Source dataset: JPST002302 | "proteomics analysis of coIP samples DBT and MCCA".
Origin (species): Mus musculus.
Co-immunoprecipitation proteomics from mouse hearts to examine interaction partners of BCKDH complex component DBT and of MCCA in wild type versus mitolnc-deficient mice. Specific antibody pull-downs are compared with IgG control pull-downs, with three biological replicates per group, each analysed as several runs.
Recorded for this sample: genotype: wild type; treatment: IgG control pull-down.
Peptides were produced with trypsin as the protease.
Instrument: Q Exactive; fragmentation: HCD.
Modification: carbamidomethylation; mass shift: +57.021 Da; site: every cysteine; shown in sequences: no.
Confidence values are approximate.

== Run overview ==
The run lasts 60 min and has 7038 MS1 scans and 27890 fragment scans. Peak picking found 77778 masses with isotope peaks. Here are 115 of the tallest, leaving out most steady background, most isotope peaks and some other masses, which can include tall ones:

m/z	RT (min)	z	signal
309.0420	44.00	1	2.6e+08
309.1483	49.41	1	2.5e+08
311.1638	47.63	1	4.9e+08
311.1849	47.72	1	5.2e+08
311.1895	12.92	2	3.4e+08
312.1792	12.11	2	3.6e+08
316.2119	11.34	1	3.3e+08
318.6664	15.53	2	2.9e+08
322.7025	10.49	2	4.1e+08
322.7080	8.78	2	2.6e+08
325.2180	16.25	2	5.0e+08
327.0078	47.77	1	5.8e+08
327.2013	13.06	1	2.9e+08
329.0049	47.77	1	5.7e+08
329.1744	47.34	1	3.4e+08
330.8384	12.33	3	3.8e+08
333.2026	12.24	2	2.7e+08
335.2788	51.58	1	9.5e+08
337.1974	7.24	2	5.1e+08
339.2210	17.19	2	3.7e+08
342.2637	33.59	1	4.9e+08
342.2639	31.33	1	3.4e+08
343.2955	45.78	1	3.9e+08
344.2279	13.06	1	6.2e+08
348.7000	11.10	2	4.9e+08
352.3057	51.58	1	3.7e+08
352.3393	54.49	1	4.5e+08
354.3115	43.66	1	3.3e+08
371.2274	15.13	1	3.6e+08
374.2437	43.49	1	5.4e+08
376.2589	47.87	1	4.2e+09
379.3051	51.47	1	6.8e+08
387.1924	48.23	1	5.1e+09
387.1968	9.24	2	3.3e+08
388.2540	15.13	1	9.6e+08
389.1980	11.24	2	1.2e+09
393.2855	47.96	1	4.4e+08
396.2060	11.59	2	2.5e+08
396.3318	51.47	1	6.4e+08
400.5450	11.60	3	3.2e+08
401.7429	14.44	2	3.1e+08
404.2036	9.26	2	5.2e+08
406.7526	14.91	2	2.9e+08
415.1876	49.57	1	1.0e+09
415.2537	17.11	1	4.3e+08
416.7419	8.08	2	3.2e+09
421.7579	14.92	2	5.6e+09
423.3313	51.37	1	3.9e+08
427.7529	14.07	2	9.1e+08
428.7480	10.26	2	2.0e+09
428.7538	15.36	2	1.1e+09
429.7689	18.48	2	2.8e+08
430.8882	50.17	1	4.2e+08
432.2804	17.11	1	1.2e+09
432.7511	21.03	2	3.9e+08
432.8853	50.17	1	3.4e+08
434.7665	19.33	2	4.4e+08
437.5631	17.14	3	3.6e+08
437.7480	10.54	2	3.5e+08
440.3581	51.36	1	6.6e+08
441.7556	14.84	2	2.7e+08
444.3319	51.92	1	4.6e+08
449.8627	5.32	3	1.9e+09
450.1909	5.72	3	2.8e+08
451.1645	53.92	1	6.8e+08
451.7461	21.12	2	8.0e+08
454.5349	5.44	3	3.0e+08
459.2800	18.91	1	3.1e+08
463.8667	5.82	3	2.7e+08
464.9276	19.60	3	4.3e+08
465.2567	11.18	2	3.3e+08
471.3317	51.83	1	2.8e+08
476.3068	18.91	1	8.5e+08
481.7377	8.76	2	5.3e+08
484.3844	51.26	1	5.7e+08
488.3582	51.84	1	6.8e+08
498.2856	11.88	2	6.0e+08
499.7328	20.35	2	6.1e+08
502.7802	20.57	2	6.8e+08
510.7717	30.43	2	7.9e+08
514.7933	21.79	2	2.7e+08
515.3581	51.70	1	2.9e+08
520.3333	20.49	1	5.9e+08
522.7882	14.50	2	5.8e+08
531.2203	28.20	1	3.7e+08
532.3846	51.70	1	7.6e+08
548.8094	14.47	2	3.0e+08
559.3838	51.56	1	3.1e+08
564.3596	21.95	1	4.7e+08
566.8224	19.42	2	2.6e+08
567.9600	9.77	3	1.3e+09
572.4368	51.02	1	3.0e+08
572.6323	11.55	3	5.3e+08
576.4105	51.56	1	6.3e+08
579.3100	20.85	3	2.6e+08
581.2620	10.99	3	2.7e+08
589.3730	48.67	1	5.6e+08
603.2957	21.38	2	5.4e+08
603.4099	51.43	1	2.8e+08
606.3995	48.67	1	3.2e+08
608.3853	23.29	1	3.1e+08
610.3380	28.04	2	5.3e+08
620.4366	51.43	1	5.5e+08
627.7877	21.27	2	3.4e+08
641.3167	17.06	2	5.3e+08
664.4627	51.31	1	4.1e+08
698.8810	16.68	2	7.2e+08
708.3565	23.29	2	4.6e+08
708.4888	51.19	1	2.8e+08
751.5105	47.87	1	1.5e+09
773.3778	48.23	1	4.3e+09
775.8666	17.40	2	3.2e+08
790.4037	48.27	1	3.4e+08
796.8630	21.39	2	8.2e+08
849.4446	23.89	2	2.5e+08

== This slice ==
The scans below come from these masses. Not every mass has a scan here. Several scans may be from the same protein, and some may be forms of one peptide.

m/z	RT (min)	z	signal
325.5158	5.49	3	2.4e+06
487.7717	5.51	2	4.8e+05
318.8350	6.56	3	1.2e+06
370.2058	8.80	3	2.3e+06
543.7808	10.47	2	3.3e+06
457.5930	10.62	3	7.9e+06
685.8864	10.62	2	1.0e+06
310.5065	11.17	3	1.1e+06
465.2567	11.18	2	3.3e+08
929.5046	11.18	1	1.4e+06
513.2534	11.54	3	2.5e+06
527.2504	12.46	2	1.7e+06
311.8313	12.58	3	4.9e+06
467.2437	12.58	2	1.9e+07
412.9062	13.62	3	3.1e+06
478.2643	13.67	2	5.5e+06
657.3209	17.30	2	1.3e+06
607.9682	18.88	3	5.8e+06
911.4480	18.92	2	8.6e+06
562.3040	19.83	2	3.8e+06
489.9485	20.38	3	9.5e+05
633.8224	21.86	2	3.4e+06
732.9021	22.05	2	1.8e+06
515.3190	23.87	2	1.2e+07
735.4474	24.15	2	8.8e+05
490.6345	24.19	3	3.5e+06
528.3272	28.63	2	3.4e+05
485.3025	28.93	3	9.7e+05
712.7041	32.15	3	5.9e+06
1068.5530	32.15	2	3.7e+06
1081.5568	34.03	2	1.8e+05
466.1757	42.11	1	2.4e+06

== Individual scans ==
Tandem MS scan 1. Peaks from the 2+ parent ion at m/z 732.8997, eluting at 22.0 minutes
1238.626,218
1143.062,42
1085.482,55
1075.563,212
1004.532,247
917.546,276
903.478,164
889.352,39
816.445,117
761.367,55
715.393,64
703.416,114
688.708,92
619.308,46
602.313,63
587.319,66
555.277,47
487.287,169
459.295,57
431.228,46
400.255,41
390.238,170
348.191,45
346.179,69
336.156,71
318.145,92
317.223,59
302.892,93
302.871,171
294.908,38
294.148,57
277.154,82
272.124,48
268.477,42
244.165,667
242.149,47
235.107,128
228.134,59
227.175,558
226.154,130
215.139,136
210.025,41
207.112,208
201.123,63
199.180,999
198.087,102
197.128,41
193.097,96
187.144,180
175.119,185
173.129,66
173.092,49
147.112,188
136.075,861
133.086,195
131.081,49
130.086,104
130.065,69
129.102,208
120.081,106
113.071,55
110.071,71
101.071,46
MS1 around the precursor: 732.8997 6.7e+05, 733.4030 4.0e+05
Peak assignments:
- 147.112: y1
- 244.165: y2
- 400.255: y4
- 487.287: y5
- 602.313: y6
- 715.393: y7
- 816.445: y8
- 903.478: y9
- 1004.532: y10
- 1075.563: y11
- 1238.626: y12
- 227.175: b2
- 390.238: b3
- 129.102: y1-H2O
- 130.086: y1-NH3
- 226.154: y2-H2O
- 199.180: a2
- 173.092: AT internal
- 187.144: TL-CO internal
- 197.128: VP internal
- 207.112: YA-CO internal
- 215.139: TL internal
- 235.107: YA internal
- 277.154: IY internal
- 318.145: YAT-H2O internal
- 336.156: YAT internal
- 348.191: IYA internal
- 136.075: Imm-Y
Best hit: LIYATSTLDSGVPK (0.75)

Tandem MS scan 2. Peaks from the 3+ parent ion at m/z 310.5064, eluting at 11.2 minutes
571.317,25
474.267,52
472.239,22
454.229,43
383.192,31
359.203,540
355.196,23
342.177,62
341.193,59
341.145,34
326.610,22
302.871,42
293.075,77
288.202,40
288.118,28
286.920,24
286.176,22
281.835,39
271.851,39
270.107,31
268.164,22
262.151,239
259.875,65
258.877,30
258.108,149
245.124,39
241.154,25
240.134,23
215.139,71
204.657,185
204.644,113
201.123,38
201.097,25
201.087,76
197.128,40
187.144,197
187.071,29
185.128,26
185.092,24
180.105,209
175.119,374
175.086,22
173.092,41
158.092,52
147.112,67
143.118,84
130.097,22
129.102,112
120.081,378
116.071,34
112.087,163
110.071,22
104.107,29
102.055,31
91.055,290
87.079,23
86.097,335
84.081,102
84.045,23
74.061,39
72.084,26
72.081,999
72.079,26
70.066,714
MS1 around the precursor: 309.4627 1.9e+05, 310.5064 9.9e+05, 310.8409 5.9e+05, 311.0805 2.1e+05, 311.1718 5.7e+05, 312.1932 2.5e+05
Peak assignments:
- 175.119: y1
- 262.151: y2
- 359.203: y3
- 180.105: y3++
- 215.139: b2
- 286.176: b3
- 472.239: b5
- 158.092: y1-NH3
- 245.124: y2-NH3
- 341.193: y3-H2O
- 342.177: y3-NH3
- 197.128: b2-H2O
- 268.164: b3-H2O
- 454.229: b5-H2O
- 74.061: a1
- 187.144: a2
- 173.092: AE-CO internal
- 185.092: PS internal
- 185.128: LA internal
- 187.071: EG internal
- 201.087: AE internal
- 258.108: AEG internal
- 383.192: EGVP internal
- 70.066: Imm-P
- 72.081: Imm-V
- 84.045: Imm-E-H2O
- 86.097: Imm-L/I
- 102.055: Imm-E
- 112.087: Imm-R-NH3
Best hit: TLAEGVPSR (0.99)
Source protein: Immunoglobulin kappa variable 12-44 (Igkv12-44, A0A140T8M2)

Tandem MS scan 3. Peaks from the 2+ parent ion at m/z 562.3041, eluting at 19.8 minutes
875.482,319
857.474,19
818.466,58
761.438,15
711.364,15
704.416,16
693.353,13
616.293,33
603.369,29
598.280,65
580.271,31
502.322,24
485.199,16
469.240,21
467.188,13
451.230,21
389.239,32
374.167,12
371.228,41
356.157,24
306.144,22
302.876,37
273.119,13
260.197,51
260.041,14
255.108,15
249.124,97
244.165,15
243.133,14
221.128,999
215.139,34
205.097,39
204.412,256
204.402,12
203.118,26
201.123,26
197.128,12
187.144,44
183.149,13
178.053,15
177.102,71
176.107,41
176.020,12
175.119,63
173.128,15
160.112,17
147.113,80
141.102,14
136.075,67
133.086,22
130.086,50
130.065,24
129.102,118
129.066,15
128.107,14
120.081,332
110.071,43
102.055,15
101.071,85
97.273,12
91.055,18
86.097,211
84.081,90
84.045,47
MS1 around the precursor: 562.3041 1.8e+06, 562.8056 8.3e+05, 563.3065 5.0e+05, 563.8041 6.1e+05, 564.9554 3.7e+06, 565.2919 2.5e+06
Peak assignments:
- 147.113: y1
- 260.197: y2
- 389.239: y3
- 502.322: y4
- 603.369: y5
- 704.416: y6
- 761.438: y7
- 818.466: y8
- 875.482: y9
- 249.124: b2
- 306.144: b3
- 129.102: y1-H2O
- 130.086: y1-NH3
- 371.228: y3-H2O
- 857.474: y9-H2O
- 221.128: a2
- 177.102: FG-CO internal
- 187.144: TL-CO internal
- 197.128: TL-H2O internal
- 205.097: FG internal
- 215.139: TL internal
- 243.133: LE internal
- 273.119: GGGT internal
- 84.045: Imm-E-H2O
- 84.081: Imm-K-NH3
- 86.097: Imm-L/I
- 102.055: Imm-E
- 120.081: Imm-F
Best hit: TFGGGTTLEIK (0.75)

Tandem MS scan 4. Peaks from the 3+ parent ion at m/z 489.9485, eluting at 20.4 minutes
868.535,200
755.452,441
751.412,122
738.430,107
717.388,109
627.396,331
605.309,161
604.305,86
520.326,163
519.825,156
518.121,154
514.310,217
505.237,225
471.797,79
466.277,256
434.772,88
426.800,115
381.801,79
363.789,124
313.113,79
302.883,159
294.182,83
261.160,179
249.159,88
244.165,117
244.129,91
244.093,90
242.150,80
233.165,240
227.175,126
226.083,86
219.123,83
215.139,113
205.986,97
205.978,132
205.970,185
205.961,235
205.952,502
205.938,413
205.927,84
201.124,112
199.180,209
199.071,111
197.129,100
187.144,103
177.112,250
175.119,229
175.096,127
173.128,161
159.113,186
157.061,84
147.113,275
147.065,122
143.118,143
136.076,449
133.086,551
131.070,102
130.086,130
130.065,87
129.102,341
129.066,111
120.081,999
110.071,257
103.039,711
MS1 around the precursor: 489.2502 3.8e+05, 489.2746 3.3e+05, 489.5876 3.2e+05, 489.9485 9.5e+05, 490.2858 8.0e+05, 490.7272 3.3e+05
Peak assignments:
- 147.113: y1
- 244.165: y2
- 514.310: y4
- 627.396: y5
- 755.452: y6
- 868.535: y7
- 434.772: y7++
- 519.825: y9++
- 157.061: b1
- 244.093: b2
- 129.102: y1-H2O
- 130.086: y1-NH3
- 738.430: y6-NH3
- 226.083: b2-H2O
- 313.113: b3-H2O
- 129.066: a1
- 244.129: SVG internal
- 520.326: y9++ M+1
Best hit: [Acetyl]-NSSVGLIQLNRPK (0.85)
Source protein: Enoyl-CoA hydratase, mitochondrial (Echs1, Q8BH95)

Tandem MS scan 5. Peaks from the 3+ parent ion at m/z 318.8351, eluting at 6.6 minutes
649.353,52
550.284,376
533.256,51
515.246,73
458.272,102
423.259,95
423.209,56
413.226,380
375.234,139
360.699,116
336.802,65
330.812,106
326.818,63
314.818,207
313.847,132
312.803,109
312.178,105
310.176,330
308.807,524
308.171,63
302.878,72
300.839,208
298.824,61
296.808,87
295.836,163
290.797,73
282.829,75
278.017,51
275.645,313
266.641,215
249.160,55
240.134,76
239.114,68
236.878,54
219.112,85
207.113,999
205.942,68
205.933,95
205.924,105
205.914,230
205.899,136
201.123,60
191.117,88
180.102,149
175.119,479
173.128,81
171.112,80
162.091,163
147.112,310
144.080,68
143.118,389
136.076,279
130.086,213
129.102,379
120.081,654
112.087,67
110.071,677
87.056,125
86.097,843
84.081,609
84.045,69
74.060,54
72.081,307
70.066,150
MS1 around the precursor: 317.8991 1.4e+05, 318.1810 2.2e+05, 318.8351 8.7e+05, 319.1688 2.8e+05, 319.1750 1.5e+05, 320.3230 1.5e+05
Peak assignments:
- 175.119: y1
- 312.178: y2
- 413.226: y3
- 550.284: y4
- 275.645: y4++
- 649.353: y5
- 360.699: y6++
- 533.256: y4-NH3
- 266.641: y4-H2O++
- 308.171: AVH internal
- 72.081: Imm-V
- 74.060: Imm-T
- 110.071: Imm-H
- 112.087: Imm-R-NH3
- 120.081: Imm-F
Best hit: SFAVHTHR (0.99)
Source protein: Aspartate dehydrogenase domain-containing protein (Aspdh, Q9DCQ2)

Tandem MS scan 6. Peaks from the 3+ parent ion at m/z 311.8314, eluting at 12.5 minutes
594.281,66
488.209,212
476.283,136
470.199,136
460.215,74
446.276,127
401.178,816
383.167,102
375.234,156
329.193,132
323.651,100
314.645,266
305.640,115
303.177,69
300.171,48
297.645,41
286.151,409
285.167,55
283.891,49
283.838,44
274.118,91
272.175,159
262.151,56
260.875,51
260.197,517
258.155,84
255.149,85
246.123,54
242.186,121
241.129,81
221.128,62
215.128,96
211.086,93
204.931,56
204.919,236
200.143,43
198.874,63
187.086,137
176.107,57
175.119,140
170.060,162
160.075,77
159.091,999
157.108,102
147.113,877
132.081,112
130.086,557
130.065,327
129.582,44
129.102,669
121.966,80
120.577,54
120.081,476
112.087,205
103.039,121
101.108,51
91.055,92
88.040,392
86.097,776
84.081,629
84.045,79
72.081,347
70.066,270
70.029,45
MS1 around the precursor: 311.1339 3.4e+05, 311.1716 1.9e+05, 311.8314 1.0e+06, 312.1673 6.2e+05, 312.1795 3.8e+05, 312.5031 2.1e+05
Peak assignments:
- 175.119: y1
- 375.234: y3
- 446.276: y4
- 286.151: b2
- 401.178: b3
- 488.209: b4
- 157.108: y1-H2O
- 215.128: y4-NH3++
- 383.167: b3-H2O
- 470.199: b4-H2O
- 258.155: a2
- 460.215: a4
- 84.045: Imm-E-H2O
- 86.097: Imm-L/I
- 88.040: Imm-D
- 112.087: Imm-R-NH3
Best hit: REDSASLR (0.95)
Source protein: Polycomb group protein ASXL1 (Asxl1, P59598)

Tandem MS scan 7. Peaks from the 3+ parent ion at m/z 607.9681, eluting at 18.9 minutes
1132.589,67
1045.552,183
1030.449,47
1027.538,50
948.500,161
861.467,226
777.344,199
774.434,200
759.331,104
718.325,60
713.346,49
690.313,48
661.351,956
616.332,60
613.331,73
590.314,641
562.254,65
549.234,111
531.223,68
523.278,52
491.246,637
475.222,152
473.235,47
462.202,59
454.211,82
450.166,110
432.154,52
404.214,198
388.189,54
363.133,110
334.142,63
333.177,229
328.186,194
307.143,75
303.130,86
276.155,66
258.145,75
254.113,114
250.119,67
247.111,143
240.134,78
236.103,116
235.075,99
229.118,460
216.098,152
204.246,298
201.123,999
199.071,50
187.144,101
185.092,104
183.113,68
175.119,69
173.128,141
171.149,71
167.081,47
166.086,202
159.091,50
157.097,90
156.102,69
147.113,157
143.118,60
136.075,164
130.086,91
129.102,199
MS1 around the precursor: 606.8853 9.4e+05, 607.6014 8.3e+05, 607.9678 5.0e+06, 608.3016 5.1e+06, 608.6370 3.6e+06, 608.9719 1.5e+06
Peak assignments:
- 147.113: y1
- 276.155: y2
- 333.177: y3
- 404.214: y4
- 491.246: y5
- 590.314: y6
- 661.351: y7
- 774.434: y8
- 861.467: y9
- 948.500: y10
- 1045.552: y11
- 523.278: y11++
- 1132.589: y12
- 229.118: b2
- 328.186: b3
- 475.222: b4
- 562.254: b5
- 690.313: b6
- 777.344: b7
- 129.102: y1-H2O
- 130.086: y1-NH3
- 258.145: y2-H2O
- 473.235: y5-H2O
- 1027.538: y11-H2O
- 713.346: b7-CH4SO
- 759.331: b7-H2O
- 1030.449: b10-H2O
- 201.123: a2
- 157.097: SP-CO internal
- 167.081: SP-H2O internal
- 185.092: SP internal
- 216.098: SQ internal
- 235.075: M[Oxidation]S internal
- 247.111: VM[Oxidation] internal
- 303.130: SQS internal
- 334.142: VM[Oxidation]S internal
- 363.133: M[Oxidation]SQ internal
- 450.166: M[Oxidation]SQS internal
- 462.202: VM[Oxidation]SQ internal
Best hit: DIVM[Oxidation]SQSPSSLAVSAGEK (0.99)
Source protein: a variant or close relative of ENSMUSG00000076577 protein (Igkv8-30, Q52L64)

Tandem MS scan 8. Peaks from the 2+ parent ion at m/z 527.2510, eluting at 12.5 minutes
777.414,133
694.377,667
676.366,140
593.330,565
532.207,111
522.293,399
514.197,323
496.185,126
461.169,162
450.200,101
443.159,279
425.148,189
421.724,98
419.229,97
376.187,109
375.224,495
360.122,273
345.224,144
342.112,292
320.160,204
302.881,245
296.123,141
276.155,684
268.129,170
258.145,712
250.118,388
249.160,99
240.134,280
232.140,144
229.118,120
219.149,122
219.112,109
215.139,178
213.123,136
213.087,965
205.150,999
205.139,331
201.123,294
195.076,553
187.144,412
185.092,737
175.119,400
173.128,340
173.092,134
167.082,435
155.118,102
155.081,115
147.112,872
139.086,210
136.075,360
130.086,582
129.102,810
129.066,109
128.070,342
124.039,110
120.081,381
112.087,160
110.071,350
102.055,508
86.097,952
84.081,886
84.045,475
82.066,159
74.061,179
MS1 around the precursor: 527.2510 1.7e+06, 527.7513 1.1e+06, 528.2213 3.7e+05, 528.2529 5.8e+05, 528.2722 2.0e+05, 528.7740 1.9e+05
Peak assignments:
- 147.112: y1
- 276.155: y2
- 375.224: y3
- 522.293: y4
- 593.330: y5
- 694.377: y6
- 213.087: b2
- 360.122: b3
- 461.169: b4
- 532.207: b5
- 129.102: y1-H2O
- 130.086: y1-NH3
- 258.145: y2-H2O
- 676.366: y6-H2O
- 777.414: y7-CH4SO
- 195.076: b2-H2O
- 296.123: b3-CH4SO
- 342.112: b3-H2O
- 443.159: b4-H2O
- 514.197: b5-H2O
- 128.070: a1
- 185.092: a2
- 155.081: TA-H2O internal
- 173.092: TA internal
- 201.123: VE-CO internal
- 219.112: AF internal
- 229.118: VE internal
- 320.160: TAF internal
- 376.187: FVE internal
- 419.229: TAFV internal
- 74.061: Imm-T
- 84.045: Imm-E-H2O
- 84.081: Imm-K-NH3
- 102.055: Imm-E
- 120.081: Imm-F
Best hit: [Delta:H(2)C(2)]-EGM[Oxidation]TAFVEK (0.90)
Source protein: Enoyl-CoA hydratase, mitochondrial (Echs1, Q8BH95)

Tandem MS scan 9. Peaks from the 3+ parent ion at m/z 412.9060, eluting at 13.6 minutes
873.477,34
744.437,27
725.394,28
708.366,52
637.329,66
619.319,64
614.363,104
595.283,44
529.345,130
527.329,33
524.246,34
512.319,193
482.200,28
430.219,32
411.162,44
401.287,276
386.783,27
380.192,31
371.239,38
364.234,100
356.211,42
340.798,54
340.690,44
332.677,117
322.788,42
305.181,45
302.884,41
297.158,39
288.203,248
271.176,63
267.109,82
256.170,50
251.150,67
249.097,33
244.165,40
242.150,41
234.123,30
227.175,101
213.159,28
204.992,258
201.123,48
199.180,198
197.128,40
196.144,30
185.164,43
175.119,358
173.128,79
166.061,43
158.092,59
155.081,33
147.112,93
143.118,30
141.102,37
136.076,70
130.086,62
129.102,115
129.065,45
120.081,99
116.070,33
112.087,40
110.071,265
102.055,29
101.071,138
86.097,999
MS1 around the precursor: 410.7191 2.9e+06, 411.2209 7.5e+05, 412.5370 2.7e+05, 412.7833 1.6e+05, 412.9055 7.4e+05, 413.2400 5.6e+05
Peak assignments:
- 175.119: y1
- 288.203: y2
- 401.287: y3
- 529.345: y4
- 744.437: y7
- 873.477: y8
- 227.175: b2
- 364.234: b3
- 637.329: b6
- 708.366: b7
- 158.092: y1-NH3
- 271.176: y2-NH3
- 512.319: y4-NH3
- 619.319: b6-H2O
- 199.180: a2
- 129.065: GA internal
- 242.150: QI internal
- 249.097: HE-H2O internal
- 251.150: IH internal
- 267.109: HE internal
- 380.192: IHE internal
- 411.162: HESG internal
- 86.097: Imm-L/I
- 101.071: Imm-Q
- 102.055: Imm-E
- 110.071: Imm-H
- 112.087: Imm-R-NH3
Best hit: IIHESGAQILR (0.99)
Source protein: Aspartate dehydrogenase domain-containing protein (Aspdh, Q9DCQ2)

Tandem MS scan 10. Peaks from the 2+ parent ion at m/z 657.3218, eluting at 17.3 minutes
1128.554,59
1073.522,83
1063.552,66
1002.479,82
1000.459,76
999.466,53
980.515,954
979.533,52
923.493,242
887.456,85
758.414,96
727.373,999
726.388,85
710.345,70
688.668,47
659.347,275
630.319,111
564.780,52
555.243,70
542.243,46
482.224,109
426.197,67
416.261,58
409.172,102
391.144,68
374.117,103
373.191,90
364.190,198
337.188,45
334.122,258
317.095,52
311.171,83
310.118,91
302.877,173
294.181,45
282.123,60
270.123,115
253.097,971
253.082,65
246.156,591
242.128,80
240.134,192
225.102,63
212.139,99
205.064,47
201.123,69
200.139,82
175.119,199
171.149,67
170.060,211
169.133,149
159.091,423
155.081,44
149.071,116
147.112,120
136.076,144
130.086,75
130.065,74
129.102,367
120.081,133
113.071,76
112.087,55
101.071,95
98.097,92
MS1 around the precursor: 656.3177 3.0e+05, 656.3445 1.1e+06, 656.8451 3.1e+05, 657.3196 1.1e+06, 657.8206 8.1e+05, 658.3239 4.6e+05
Peak assignments:
- 175.119: y1
- 246.156: y2
- 630.319: y6
- 727.373: y7
- 364.190: y7++
- 923.493: y9
- 980.515: y10
- 334.122: b2
- 391.144: b3
- 710.345: y7-NH3
- 1063.552: y11-CH4SO
- 270.123: b2-CH4SO
- 155.081: GP internal
- 205.064: M[Oxidation]G internal
- 294.181: PVP internal
- 482.224: PPTAN[Deamidated] internal
- 112.087: Imm-R-NH3
- 159.091: Imm-W
Best hit: WM[Oxidation]GPVPPTAN[Deamidated]AR (0.98)
Source protein: Glutathione S-transferase kappa 1 (Gstk1, Q9DCM2)

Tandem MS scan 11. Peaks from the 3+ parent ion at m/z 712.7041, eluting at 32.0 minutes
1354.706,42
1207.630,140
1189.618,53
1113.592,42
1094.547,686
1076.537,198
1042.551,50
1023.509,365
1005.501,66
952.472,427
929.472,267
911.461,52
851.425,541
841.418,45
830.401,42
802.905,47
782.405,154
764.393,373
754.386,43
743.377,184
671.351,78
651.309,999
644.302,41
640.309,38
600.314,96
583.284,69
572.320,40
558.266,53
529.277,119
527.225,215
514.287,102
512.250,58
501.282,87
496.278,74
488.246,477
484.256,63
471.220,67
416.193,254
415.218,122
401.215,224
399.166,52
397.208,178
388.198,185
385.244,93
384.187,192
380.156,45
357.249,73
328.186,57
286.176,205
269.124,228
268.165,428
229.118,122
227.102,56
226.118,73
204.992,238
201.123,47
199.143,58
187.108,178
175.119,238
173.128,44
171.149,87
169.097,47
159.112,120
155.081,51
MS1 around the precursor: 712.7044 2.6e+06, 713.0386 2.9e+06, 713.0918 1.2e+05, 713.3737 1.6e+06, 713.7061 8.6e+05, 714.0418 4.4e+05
Peak assignments:
- 175.119: y1
- 401.215: y3
- 488.246: y4
- 651.309: y5
- 764.393: y6
- 851.425: y7
- 952.472: y8
- 1023.509: y9
- 1094.547: y10
- 1207.630: y11
- 1354.706: y12
- 187.108: b2
- 286.176: b3
- 385.244: b4
- 514.287: b5
- 782.405: b8
- 929.472: b9
- 1042.551: b10
- 1113.592: b11
- 384.187: y3-NH3
- 471.220: y4-NH3
- 1005.501: y9-H2O
- 1076.537: y10-H2O
- 1189.618: y11-H2O
- 754.386: y14-H2O++
- 802.905: y15-H2O++
- 169.097: b2-H2O
- 268.165: b3-H2O
- 496.278: b5-H2O
- 911.461: b9-H2O
- 159.112: a2
- 357.249: a4
- 155.081: PG internal
- 171.149: VV-CO internal
- 173.128: SL-CO internal
- 199.143: VV internal
- 201.123: SL internal
- 227.102: EP internal
- 229.118: VE internal
- 269.124: PGN internal
- 328.186: VVE internal
- 415.218: SVVE internal
- 416.193: PGNF internal
- 529.277: PGNFI internal
- 600.314: PGNFIA internal
Best hit: VSVVEPGNFIAATSLYSPER (0.99)
Source protein: D-beta-hydroxybutyrate dehydrogenase, mitochondrial (Bdh1, Q80XN0)

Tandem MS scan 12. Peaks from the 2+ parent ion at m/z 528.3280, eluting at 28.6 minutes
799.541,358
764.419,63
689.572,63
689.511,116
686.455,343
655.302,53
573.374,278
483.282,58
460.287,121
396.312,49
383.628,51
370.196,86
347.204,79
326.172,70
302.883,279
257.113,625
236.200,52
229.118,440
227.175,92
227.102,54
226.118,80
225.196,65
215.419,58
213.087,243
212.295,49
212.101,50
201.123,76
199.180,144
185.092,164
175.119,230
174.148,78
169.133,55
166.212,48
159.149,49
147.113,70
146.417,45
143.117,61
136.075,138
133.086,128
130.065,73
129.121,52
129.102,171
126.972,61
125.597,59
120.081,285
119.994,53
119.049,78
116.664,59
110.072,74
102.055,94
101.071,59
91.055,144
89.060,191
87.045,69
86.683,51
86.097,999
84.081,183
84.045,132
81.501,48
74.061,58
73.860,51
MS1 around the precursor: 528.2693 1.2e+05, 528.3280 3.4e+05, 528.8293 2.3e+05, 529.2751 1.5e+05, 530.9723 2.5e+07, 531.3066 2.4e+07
Peak assignments:
- 175.119: y1
- 347.204: y3
- 460.287: y4
- 573.374: y5
- 686.455: y6
- 799.541: y7
- 257.113: b2
- 370.196: b3
- 483.282: b4
- 229.118: a2
- 199.180: II-CO internal
- 227.175: II internal
- 74.061: Imm-T
- 84.045: Imm-E-H2O
- 86.097: Imm-L/I
- 102.055: Imm-E
Best hit: [Delta:H(2)C(2)]-TEIIILATR (0.60)
Source protein: Small ribosomal subunit protein uS3 (Rps3, P62908), if the peptide is right

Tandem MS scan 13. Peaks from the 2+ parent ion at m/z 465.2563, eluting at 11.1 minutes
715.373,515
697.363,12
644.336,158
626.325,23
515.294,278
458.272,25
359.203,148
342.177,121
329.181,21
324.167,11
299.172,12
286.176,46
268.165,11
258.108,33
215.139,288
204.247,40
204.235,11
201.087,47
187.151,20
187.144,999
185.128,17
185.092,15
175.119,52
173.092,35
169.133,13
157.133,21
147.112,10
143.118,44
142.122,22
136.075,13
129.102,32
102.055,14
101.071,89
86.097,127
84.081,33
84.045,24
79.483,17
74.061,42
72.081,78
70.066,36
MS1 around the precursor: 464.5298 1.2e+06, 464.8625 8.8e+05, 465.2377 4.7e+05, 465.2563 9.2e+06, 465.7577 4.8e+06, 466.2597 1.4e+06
The same neutral mass as scan 2, in a different charge state and at about the same time. The peaks in common include that scan's b2, b3, y1 and y3.
Peak assignments:
- 175.119: y1
- 359.203: y3
- 458.272: y4
- 515.294: y5
- 644.336: y6
- 715.373: y7
- 215.139: b2
- 286.176: b3
- 342.177: y3-NH3
- 626.325: y6-H2O
- 697.363: y7-H2O
- 268.165: b3-H2O
- 74.061: a1
- 187.144: a2
- 157.133: LA-CO internal
- 173.092: AE-CO internal
- 185.092: PS internal
- 185.128: LA internal
- 201.087: AE internal
- 258.108: AEG internal
- 70.066: Imm-P
- 72.081: Imm-V
- 84.045: Imm-E-H2O
- 86.097: Imm-L/I
- 102.055: Imm-E
Best hit: TLAEGVPSR (0.99)
Source protein: Immunoglobulin kappa variable 12-44 (Igkv12-44, A0A140T8M2)

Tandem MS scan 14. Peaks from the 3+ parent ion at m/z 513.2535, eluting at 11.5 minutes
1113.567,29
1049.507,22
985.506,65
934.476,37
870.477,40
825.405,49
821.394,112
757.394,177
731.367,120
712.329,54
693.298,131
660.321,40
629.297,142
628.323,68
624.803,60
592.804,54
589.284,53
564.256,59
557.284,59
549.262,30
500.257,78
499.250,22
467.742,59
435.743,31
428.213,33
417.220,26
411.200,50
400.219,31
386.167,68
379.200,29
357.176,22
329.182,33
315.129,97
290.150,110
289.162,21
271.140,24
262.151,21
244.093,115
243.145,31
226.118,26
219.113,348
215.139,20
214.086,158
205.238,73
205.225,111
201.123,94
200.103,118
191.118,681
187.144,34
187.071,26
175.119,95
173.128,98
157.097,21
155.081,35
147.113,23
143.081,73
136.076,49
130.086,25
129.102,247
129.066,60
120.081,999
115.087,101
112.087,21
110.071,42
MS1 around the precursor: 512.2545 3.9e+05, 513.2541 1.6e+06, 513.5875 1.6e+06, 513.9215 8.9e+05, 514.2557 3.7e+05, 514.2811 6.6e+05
Peak assignments:
- 175.119: y1
- 289.162: y2
- 417.220: y3
- 564.256: y4
- 693.298: y5
- 821.394: y6
- 411.200: y6++
- 934.476: y7
- 467.742: y7++
- 1049.507: y8
- 589.284: y10++
- 624.803: y11++
- 660.321: y12++
- 219.113: b2
- 290.150: b3
- 500.257: y4-CH4SO
- 629.297: y5-CH4SO
- 757.394: y6-CH4SO
- 379.200: y6-CH4SO++
- 870.477: y7-CH4SO
- 435.743: y7-CH4SO++
- 985.506: y8-CH4SO
- 1113.567: y10-CH4SO
- 557.284: y10-CH4SO++
- 592.804: y11-CH4SO++
- 628.323: y12-CH4SO++
- 191.118: a2
- 115.087: AA-CO internal
- 129.066: AG internal
- 143.081: AA internal
- 187.071: AD internal
- 200.103: AAG internal
- 244.093: GAD internal
- 271.140: AAGA internal
- 315.129: AGAD internal
- 357.176: GADI internal
- 112.087: Imm-R-NH3
- 120.081: Imm-F
Best hit: AFAAGADIKEM[Oxidation]QNR (0.99)
Source protein: Enoyl-CoA hydratase, mitochondrial (Echs1, Q8BH95)

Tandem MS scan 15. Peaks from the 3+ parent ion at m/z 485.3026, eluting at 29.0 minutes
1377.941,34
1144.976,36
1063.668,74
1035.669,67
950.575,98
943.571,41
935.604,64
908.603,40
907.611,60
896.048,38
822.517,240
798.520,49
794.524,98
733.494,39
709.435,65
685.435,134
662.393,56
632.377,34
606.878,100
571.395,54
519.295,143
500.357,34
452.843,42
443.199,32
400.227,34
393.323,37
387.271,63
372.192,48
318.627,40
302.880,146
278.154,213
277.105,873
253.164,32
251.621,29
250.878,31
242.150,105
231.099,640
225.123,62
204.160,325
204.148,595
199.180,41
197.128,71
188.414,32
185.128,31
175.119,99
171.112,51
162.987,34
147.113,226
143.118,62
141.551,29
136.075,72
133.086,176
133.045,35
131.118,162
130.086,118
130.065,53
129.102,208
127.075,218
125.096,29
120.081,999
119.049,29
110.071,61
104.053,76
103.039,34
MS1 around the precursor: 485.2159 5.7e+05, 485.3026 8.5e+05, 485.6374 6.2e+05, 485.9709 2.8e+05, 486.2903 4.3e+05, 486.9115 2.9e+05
Peak assignments:
- 147.113: y1
- 278.154: y2
- 519.295: y5
- 632.377: y6
- 943.571: y9
- 606.878: y11++
- 242.150: b2
- 709.435: b6
- 822.517: b7
- 935.604: b8
- 1063.668: b10
- 129.102: y1-H2O
- 130.086: y1-NH3
- 662.393: y12-NH3++
- 225.123: b2-NH3
- 794.524: a7
- 907.611: a8
- 1035.669: a10
- 104.053: Imm-M
Best hit: LQLRPTLIAGIMK (0.99)
Source protein: Glutathione S-transferase kappa 1 (Gstk1, Q9DCM2)

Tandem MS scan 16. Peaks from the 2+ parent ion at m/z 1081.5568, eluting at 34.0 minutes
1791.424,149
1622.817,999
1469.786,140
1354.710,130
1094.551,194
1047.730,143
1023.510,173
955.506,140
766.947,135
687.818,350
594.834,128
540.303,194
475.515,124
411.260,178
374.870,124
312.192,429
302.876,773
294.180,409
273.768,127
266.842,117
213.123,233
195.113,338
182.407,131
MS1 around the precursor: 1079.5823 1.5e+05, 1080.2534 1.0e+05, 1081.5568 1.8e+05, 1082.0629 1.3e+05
Peak assignments:
- 1023.510: y9
- 1094.551: y10
- 1354.710: y12
- 1622.817: y15
- 213.123: b2
- 312.192: b3
- 411.260: b4
- 540.303: b5
- 195.113: b2-H2O
- 294.180: b3-H2O
Best hit: [Delta:H(2)C(2)]-VSVVEPGNFIAATSLYSPER (0.40)
Source protein: D-beta-hydroxybutyrate dehydrogenase, mitochondrial (Bdh1, Q80XN0), if the peptide is right

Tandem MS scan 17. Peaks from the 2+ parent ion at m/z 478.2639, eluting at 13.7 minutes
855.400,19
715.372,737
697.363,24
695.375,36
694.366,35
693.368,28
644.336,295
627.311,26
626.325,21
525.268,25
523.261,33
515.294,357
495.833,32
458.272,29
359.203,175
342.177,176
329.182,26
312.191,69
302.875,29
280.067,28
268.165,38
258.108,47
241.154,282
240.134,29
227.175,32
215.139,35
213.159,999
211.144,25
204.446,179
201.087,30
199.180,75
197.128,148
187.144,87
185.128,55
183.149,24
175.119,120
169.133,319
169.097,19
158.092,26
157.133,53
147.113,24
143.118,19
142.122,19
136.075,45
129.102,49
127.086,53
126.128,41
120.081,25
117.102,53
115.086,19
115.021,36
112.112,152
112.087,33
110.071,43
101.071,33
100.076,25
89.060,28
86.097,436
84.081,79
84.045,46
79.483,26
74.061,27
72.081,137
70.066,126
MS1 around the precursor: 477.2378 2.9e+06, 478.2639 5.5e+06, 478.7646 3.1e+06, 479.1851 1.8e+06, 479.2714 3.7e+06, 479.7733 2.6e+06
Compared with scan 13, the neutral mass is about 26.02 Da heavier. Shared peaks include that scan's y1, y3, y4, y5, y6 and y7. Moved by the same mass: scan 13's b2 to 241.154, b3 to 312.191.
Peak assignments:
- 175.119: y1
- 359.203: y3
- 458.272: y4
- 515.294: y5
- 644.336: y6
- 715.372: y7
- 241.154: b2
- 312.191: b3
- 158.092: y1-NH3
- 342.177: y3-NH3
- 626.325: y6-H2O
- 627.311: y6-NH3
- 697.363: y7-H2O
- 100.076: a1
- 213.159: a2
- 157.133: LA-CO internal
- 169.133: VP-CO internal
- 185.128: LA internal
- 197.128: VP internal
- 201.087: AE internal
- 258.108: AEG internal
- 70.066: Imm-P
- 72.081: Imm-V
- 74.061: Imm-T
- 84.045: Imm-E-H2O
- 86.097: Imm-L/I
- 112.087: Imm-R-NH3
Best hit: [Delta:H(2)C(2)]-TLAEGVPSR (0.80)
Source protein: Immunoglobulin kappa variable 12-44 (Igkv12-44, A0A140T8M2), if the peptide is right

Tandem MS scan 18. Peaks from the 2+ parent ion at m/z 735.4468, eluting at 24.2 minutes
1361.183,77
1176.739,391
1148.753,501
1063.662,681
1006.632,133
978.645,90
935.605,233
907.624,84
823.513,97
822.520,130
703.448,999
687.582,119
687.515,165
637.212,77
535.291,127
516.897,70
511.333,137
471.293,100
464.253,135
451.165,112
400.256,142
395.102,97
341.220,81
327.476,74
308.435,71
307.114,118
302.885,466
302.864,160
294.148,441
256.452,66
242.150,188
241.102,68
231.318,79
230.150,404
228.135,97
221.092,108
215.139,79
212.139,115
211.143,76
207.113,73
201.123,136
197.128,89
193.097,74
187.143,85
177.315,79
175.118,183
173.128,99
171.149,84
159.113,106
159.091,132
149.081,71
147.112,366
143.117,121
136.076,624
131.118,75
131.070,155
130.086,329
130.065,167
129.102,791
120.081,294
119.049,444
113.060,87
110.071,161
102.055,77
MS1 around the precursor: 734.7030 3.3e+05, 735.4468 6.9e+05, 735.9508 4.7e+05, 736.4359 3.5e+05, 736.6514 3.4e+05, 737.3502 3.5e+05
Compared with scan 15, the neutral mass is about 15.99 Da heavier. Shared peaks include scan 15's b2, b7, b8, b10 and y1. Shifted by that mass: that scan's y2 to 294.148, y5 to 535.291.
Peak assignments:
- 147.112: y1
- 294.148: y2
- 464.253: y4
- 535.291: y5
- 242.150: b2
- 511.333: b4
- 822.520: b7
- 935.605: b8
- 1006.632: b9
- 1063.662: b10
- 1176.739: b11
- 129.102: y1-H2O
- 130.086: y1-NH3
- 230.150: y2-CH4SO
- 400.256: y4-CH4SO
- 471.293: y5-CH4SO
- 978.645: a9
- 1148.753: a11
- 703.448: precursor-CH4SO++
Best hit: LQLRPTLIAGIM[Oxidation]K (0.99)
Source protein: Glutathione S-transferase kappa 1 (Gstk1, Q9DCM2)

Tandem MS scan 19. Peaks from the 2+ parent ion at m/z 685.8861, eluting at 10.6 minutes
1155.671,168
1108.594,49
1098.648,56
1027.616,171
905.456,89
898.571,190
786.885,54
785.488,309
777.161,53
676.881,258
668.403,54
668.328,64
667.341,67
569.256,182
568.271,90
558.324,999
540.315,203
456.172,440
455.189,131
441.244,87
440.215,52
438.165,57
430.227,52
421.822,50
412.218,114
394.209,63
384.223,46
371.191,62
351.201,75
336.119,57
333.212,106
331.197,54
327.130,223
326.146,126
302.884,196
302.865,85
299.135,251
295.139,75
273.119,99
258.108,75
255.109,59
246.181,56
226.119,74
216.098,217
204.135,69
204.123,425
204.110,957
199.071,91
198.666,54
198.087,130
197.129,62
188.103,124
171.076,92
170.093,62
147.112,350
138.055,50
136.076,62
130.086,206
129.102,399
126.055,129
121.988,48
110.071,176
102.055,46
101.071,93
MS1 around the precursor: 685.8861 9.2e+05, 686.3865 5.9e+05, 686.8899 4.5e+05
Peak assignments:
- 147.112: y1
- 246.181: y2
- 333.212: y3
- 558.324: y6
- 785.488: y8
- 898.571: y9
- 1027.616: y10
- 1098.648: y11
- 1155.671: y12
- 216.098: b2
- 273.119: b3
- 129.102: y1-H2O
- 130.086: y1-NH3
- 540.315: y6-H2O
- 668.403: y7-H2O
- 198.087: b2-H2O
- 199.071: b2-NH3
- 255.109: b3-H2O
- 326.146: b4-H2O
- 327.130: b4-NH3
- 455.189: b5-H2O
- 456.172: b5-NH3
- 568.271: b6-H2O
- 569.256: b6-NH3
- 667.341: b7-H2O
- 668.328: b7-NH3
- 101.071: a1
- 188.103: a2
- 676.881: precursor-H2O++
- 226.119: PGA internal
- 258.108: GAE internal
- 371.191: GAEL internal
- 412.218: PGASV internal
- 102.055: Imm-E
Best hit: QSGAELVKPGASVK (0.99)
Source protein: Igh protein (Igh, Q6PJB2)

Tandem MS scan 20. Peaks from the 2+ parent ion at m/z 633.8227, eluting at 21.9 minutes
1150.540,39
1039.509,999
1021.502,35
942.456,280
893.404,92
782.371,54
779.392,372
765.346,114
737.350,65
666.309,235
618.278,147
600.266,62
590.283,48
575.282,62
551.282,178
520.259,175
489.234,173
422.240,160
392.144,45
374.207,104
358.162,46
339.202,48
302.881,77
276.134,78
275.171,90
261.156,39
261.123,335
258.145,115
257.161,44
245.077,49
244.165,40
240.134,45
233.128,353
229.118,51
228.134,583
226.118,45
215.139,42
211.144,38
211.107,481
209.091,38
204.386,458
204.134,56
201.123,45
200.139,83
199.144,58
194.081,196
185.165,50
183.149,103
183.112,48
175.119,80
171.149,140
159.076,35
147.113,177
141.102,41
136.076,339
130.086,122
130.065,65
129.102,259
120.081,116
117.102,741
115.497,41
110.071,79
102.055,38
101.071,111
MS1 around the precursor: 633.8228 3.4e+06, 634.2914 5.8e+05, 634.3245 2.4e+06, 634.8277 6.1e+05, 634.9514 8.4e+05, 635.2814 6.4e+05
Peak assignments:
- 147.113: y1
- 275.171: y2
- 422.240: y3
- 551.282: y4
- 666.309: y5
- 779.392: y6
- 942.456: y7
- 1039.509: y8
- 520.259: y8++
- 228.134: b2
- 129.102: y1-H2O
- 130.086: y1-NH3
- 257.161: y2-H2O
- 258.145: y2-NH3
- 1021.502: y8-H2O
- 1150.540: y9-NH3
- 575.282: y9-H2O++
- 211.107: b2-NH3
- 200.139: a2
- 201.123: LD-CO internal
- 226.118: QP internal
- 229.118: LD internal
- 233.128: PY-CO internal
- 245.077: DE internal
- 261.123: PY internal
- 276.134: FQ internal
- 358.162: LDE internal
- 374.207: PYL internal
- 392.144: DEF internal
- 489.234: PYLD internal
- 618.278: PYLDE internal
- 765.346: PYLDEF internal
- 101.071: Imm-Q
- 102.055: Imm-E
- 120.081: Imm-F
- 136.076: Imm-Y
Best hit: VQPYLDEFQK (0.99)
Source protein: Apolipoprotein A-I (Apoa1, Q00623)

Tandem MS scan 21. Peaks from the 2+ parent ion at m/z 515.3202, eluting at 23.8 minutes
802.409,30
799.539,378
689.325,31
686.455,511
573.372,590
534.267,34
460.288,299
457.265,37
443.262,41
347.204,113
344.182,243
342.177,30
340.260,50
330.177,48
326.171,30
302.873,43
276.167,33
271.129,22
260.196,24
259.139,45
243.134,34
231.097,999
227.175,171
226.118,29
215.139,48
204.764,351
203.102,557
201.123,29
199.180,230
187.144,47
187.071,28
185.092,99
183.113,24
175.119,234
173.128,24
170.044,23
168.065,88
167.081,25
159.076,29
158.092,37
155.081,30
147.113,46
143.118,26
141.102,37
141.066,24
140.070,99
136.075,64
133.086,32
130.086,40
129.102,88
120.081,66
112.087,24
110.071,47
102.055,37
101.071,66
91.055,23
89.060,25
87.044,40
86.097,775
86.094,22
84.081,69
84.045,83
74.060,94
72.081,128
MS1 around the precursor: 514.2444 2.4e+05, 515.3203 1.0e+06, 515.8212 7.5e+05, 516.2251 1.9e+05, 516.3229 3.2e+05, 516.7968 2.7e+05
Peak assignments:
- 175.119: y1
- 276.167: y2
- 347.204: y3
- 460.288: y4
- 573.372: y5
- 686.455: y6
- 799.539: y7
- 231.097: b2
- 344.182: b3
- 457.265: b4
- 158.092: y1-NH3
- 259.139: y2-NH3
- 330.177: y3-NH3
- 443.262: y4-NH3
- 326.171: b3-H2O
- 74.060: a1
- 203.102: a2
- 199.180: II-CO internal
- 215.139: EI-CO internal
- 227.175: II internal
- 243.134: EI internal
- 340.260: III internal
- 84.045: Imm-E-H2O
- 86.097: Imm-L/I
- 102.055: Imm-E
- 112.087: Imm-R-NH3
Best hit: TEIIILATR (0.99)
Source protein: Small ribosomal subunit protein uS3 (Rps3, P62908)

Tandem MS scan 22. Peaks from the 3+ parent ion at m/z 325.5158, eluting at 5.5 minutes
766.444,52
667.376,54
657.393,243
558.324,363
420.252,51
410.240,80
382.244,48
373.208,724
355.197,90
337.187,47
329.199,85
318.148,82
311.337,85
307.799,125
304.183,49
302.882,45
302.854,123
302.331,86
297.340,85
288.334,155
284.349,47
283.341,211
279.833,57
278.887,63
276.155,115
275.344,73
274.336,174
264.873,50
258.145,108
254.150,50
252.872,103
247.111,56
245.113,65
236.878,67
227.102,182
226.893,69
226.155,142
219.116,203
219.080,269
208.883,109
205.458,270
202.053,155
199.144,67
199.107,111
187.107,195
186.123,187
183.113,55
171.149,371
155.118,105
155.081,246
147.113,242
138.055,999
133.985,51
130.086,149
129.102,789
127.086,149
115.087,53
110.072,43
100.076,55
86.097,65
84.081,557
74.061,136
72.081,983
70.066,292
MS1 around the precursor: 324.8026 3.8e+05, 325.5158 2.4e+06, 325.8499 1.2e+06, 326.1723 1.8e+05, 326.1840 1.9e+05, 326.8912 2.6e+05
Peak assignments:
- 147.113: y1
- 74.061: y1++
- 276.155: y2
- 373.208: y3
- 187.107: y3++
- 558.324: y5
- 657.393: y6
- 329.199: y6++
- 219.080: b2
- 318.148: b3
- 129.102: y1-H2O
- 130.086: y1-NH3
- 258.145: y2-H2O
- 355.197: y3-H2O
- 155.081: b2-CH4SO
- 254.150: b3-CH4SO
- 410.240: b5-CH4SO
- 304.183: precursor-CH4SO+++
- 382.244: VGKP internal
- 70.066: Imm-P
- 72.081: Imm-V
- 84.081: Imm-K-NH3
Best hit: AM[Oxidation]VVGKPEK (0.99)
Source protein: Haloacid dehalogenase-like hydrolase domain-containing protein 2 (Hdhd2, Q3UGR5)

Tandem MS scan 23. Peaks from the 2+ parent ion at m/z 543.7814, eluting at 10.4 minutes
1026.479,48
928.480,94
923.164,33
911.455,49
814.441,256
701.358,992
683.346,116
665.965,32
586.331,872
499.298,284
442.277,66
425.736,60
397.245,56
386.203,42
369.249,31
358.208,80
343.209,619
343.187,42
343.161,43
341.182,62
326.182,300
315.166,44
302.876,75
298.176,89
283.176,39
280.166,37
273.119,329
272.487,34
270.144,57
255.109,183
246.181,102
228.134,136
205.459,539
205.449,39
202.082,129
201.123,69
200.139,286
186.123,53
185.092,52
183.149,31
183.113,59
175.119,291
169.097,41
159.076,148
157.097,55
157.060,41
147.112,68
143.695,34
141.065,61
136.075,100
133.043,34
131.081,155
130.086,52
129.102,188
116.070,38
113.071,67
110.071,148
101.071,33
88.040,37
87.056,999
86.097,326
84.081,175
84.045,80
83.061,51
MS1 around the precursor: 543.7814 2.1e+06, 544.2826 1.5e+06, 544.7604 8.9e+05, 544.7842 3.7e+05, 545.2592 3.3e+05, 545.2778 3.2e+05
Peak assignments:
- 175.119: y1
- 343.209: y3
- 442.277: y4
- 499.298: y5
- 586.331: y6
- 701.358: y7
- 814.441: y8
- 928.480: y9
- 159.076: b2
- 273.119: b3
- 386.203: b4
- 326.182: y3-NH3
- 683.346: y7-H2O
- 911.455: y9-NH3
- 141.065: b2-H2O
- 255.109: b3-H2O
- 131.081: a2
- 358.208: a4
- 129.102: GV-CO internal
- 157.097: GV internal
- 169.097: PA internal
- 200.139: NL-CO internal
- 202.082: SN internal
- 228.134: NL internal
- 315.166: SNL internal
- 341.182: SGVP internal
- 343.161: NLD internal
- 86.097: Imm-L/I
- 87.056: Imm-N
- 88.040: Imm-D
Best hit: ASNLDSGVPAR (0.75)

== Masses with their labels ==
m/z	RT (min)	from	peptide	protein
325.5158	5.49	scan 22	AM[Oxidation]VVGKPEK	Hdhd2
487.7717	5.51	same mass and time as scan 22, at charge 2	AM[Oxidation]VVGKPEK	Hdhd2
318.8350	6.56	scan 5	SFAVHTHR	Aspdh
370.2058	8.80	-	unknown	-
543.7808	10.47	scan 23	ASNLDSGVPAR (uncertain)	-
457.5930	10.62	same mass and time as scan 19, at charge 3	QSGAELVKPGASVK	Igh
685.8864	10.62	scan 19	QSGAELVKPGASVK	Igh
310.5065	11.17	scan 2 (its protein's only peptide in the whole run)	TLAEGVPSR	Igkv12-44 (rests on one peptide)
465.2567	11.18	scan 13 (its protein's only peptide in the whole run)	TLAEGVPSR	Igkv12-44 (rests on one peptide)
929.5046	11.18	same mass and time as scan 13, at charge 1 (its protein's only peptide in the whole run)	TLAEGVPSR	Igkv12-44 (rests on one peptide)
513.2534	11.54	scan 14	AFAAGADIKEM[Oxidation]QNR	Echs1
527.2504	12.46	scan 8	[Delta:H(2)C(2)]-EGM[Oxidation]TAFVEK	Echs1
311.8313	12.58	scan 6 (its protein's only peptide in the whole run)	REDSASLR	Asxl1 (rests on one peptide)
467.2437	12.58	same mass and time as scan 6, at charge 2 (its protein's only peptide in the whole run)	REDSASLR	Asxl1 (rests on one peptide)
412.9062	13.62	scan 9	IIHESGAQILR	Aspdh
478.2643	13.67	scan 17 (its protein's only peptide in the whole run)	[Delta:H(2)C(2)]-TLAEGVPSR (uncertain)	Igkv12-44, if the peptide is right (rests on one peptide)
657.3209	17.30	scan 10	WM[Oxidation]GPVPPTAN[Deamidated]AR	Gstk1
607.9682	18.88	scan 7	DIVM[Oxidation]SQSPSSLAVSAGEK	a variant or close relative of Igkv8-30
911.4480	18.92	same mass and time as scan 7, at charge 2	DIVM[Oxidation]SQSPSSLAVSAGEK	a variant or close relative of Igkv8-30
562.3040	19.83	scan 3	TFGGGTTLEIK (uncertain)	-
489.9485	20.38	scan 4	[Acetyl]-NSSVGLIQLNRPK	Echs1
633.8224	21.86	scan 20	VQPYLDEFQK	Apoa1
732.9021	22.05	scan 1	LIYATSTLDSGVPK (uncertain)	-
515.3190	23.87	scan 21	TEIIILATR	Rps3
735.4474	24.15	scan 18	LQLRPTLIAGIM[Oxidation]K	Gstk1
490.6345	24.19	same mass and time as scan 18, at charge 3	LQLRPTLIAGIM[Oxidation]K	Gstk1
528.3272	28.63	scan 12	[Delta:H(2)C(2)]-TEIIILATR (uncertain)	Rps3, if the peptide is right
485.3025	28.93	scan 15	LQLRPTLIAGIMK	Gstk1
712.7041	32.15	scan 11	VSVVEPGNFIAATSLYSPER	Bdh1
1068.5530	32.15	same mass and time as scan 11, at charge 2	VSVVEPGNFIAATSLYSPER	Bdh1
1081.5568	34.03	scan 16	[Delta:H(2)C(2)]-VSVVEPGNFIAATSLYSPER (only a guess)	Bdh1, if the peptide is right
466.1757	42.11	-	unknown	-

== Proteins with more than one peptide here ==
- Scans 4, 8 and 14: 3 peptides of Enoyl-CoA hydratase, mitochondrial (Echs1, Q8BH95). These scans cover residues 44-56, 93-106 and 274-282 of its 290 residues.
- Scans 5 and 9: 2 peptides of Aspartate dehydrogenase domain-containing protein (Aspdh, Q9DCQ2). These scans cover residues 83-93 and 243-250 of its 287 residues.
- Scans 10, 15 and 18: 2 peptides of Glutathione S-transferase kappa 1 (Gstk1, Q9DCM2). These scans cover residues 37-49 and 214-225 of its 226 residues.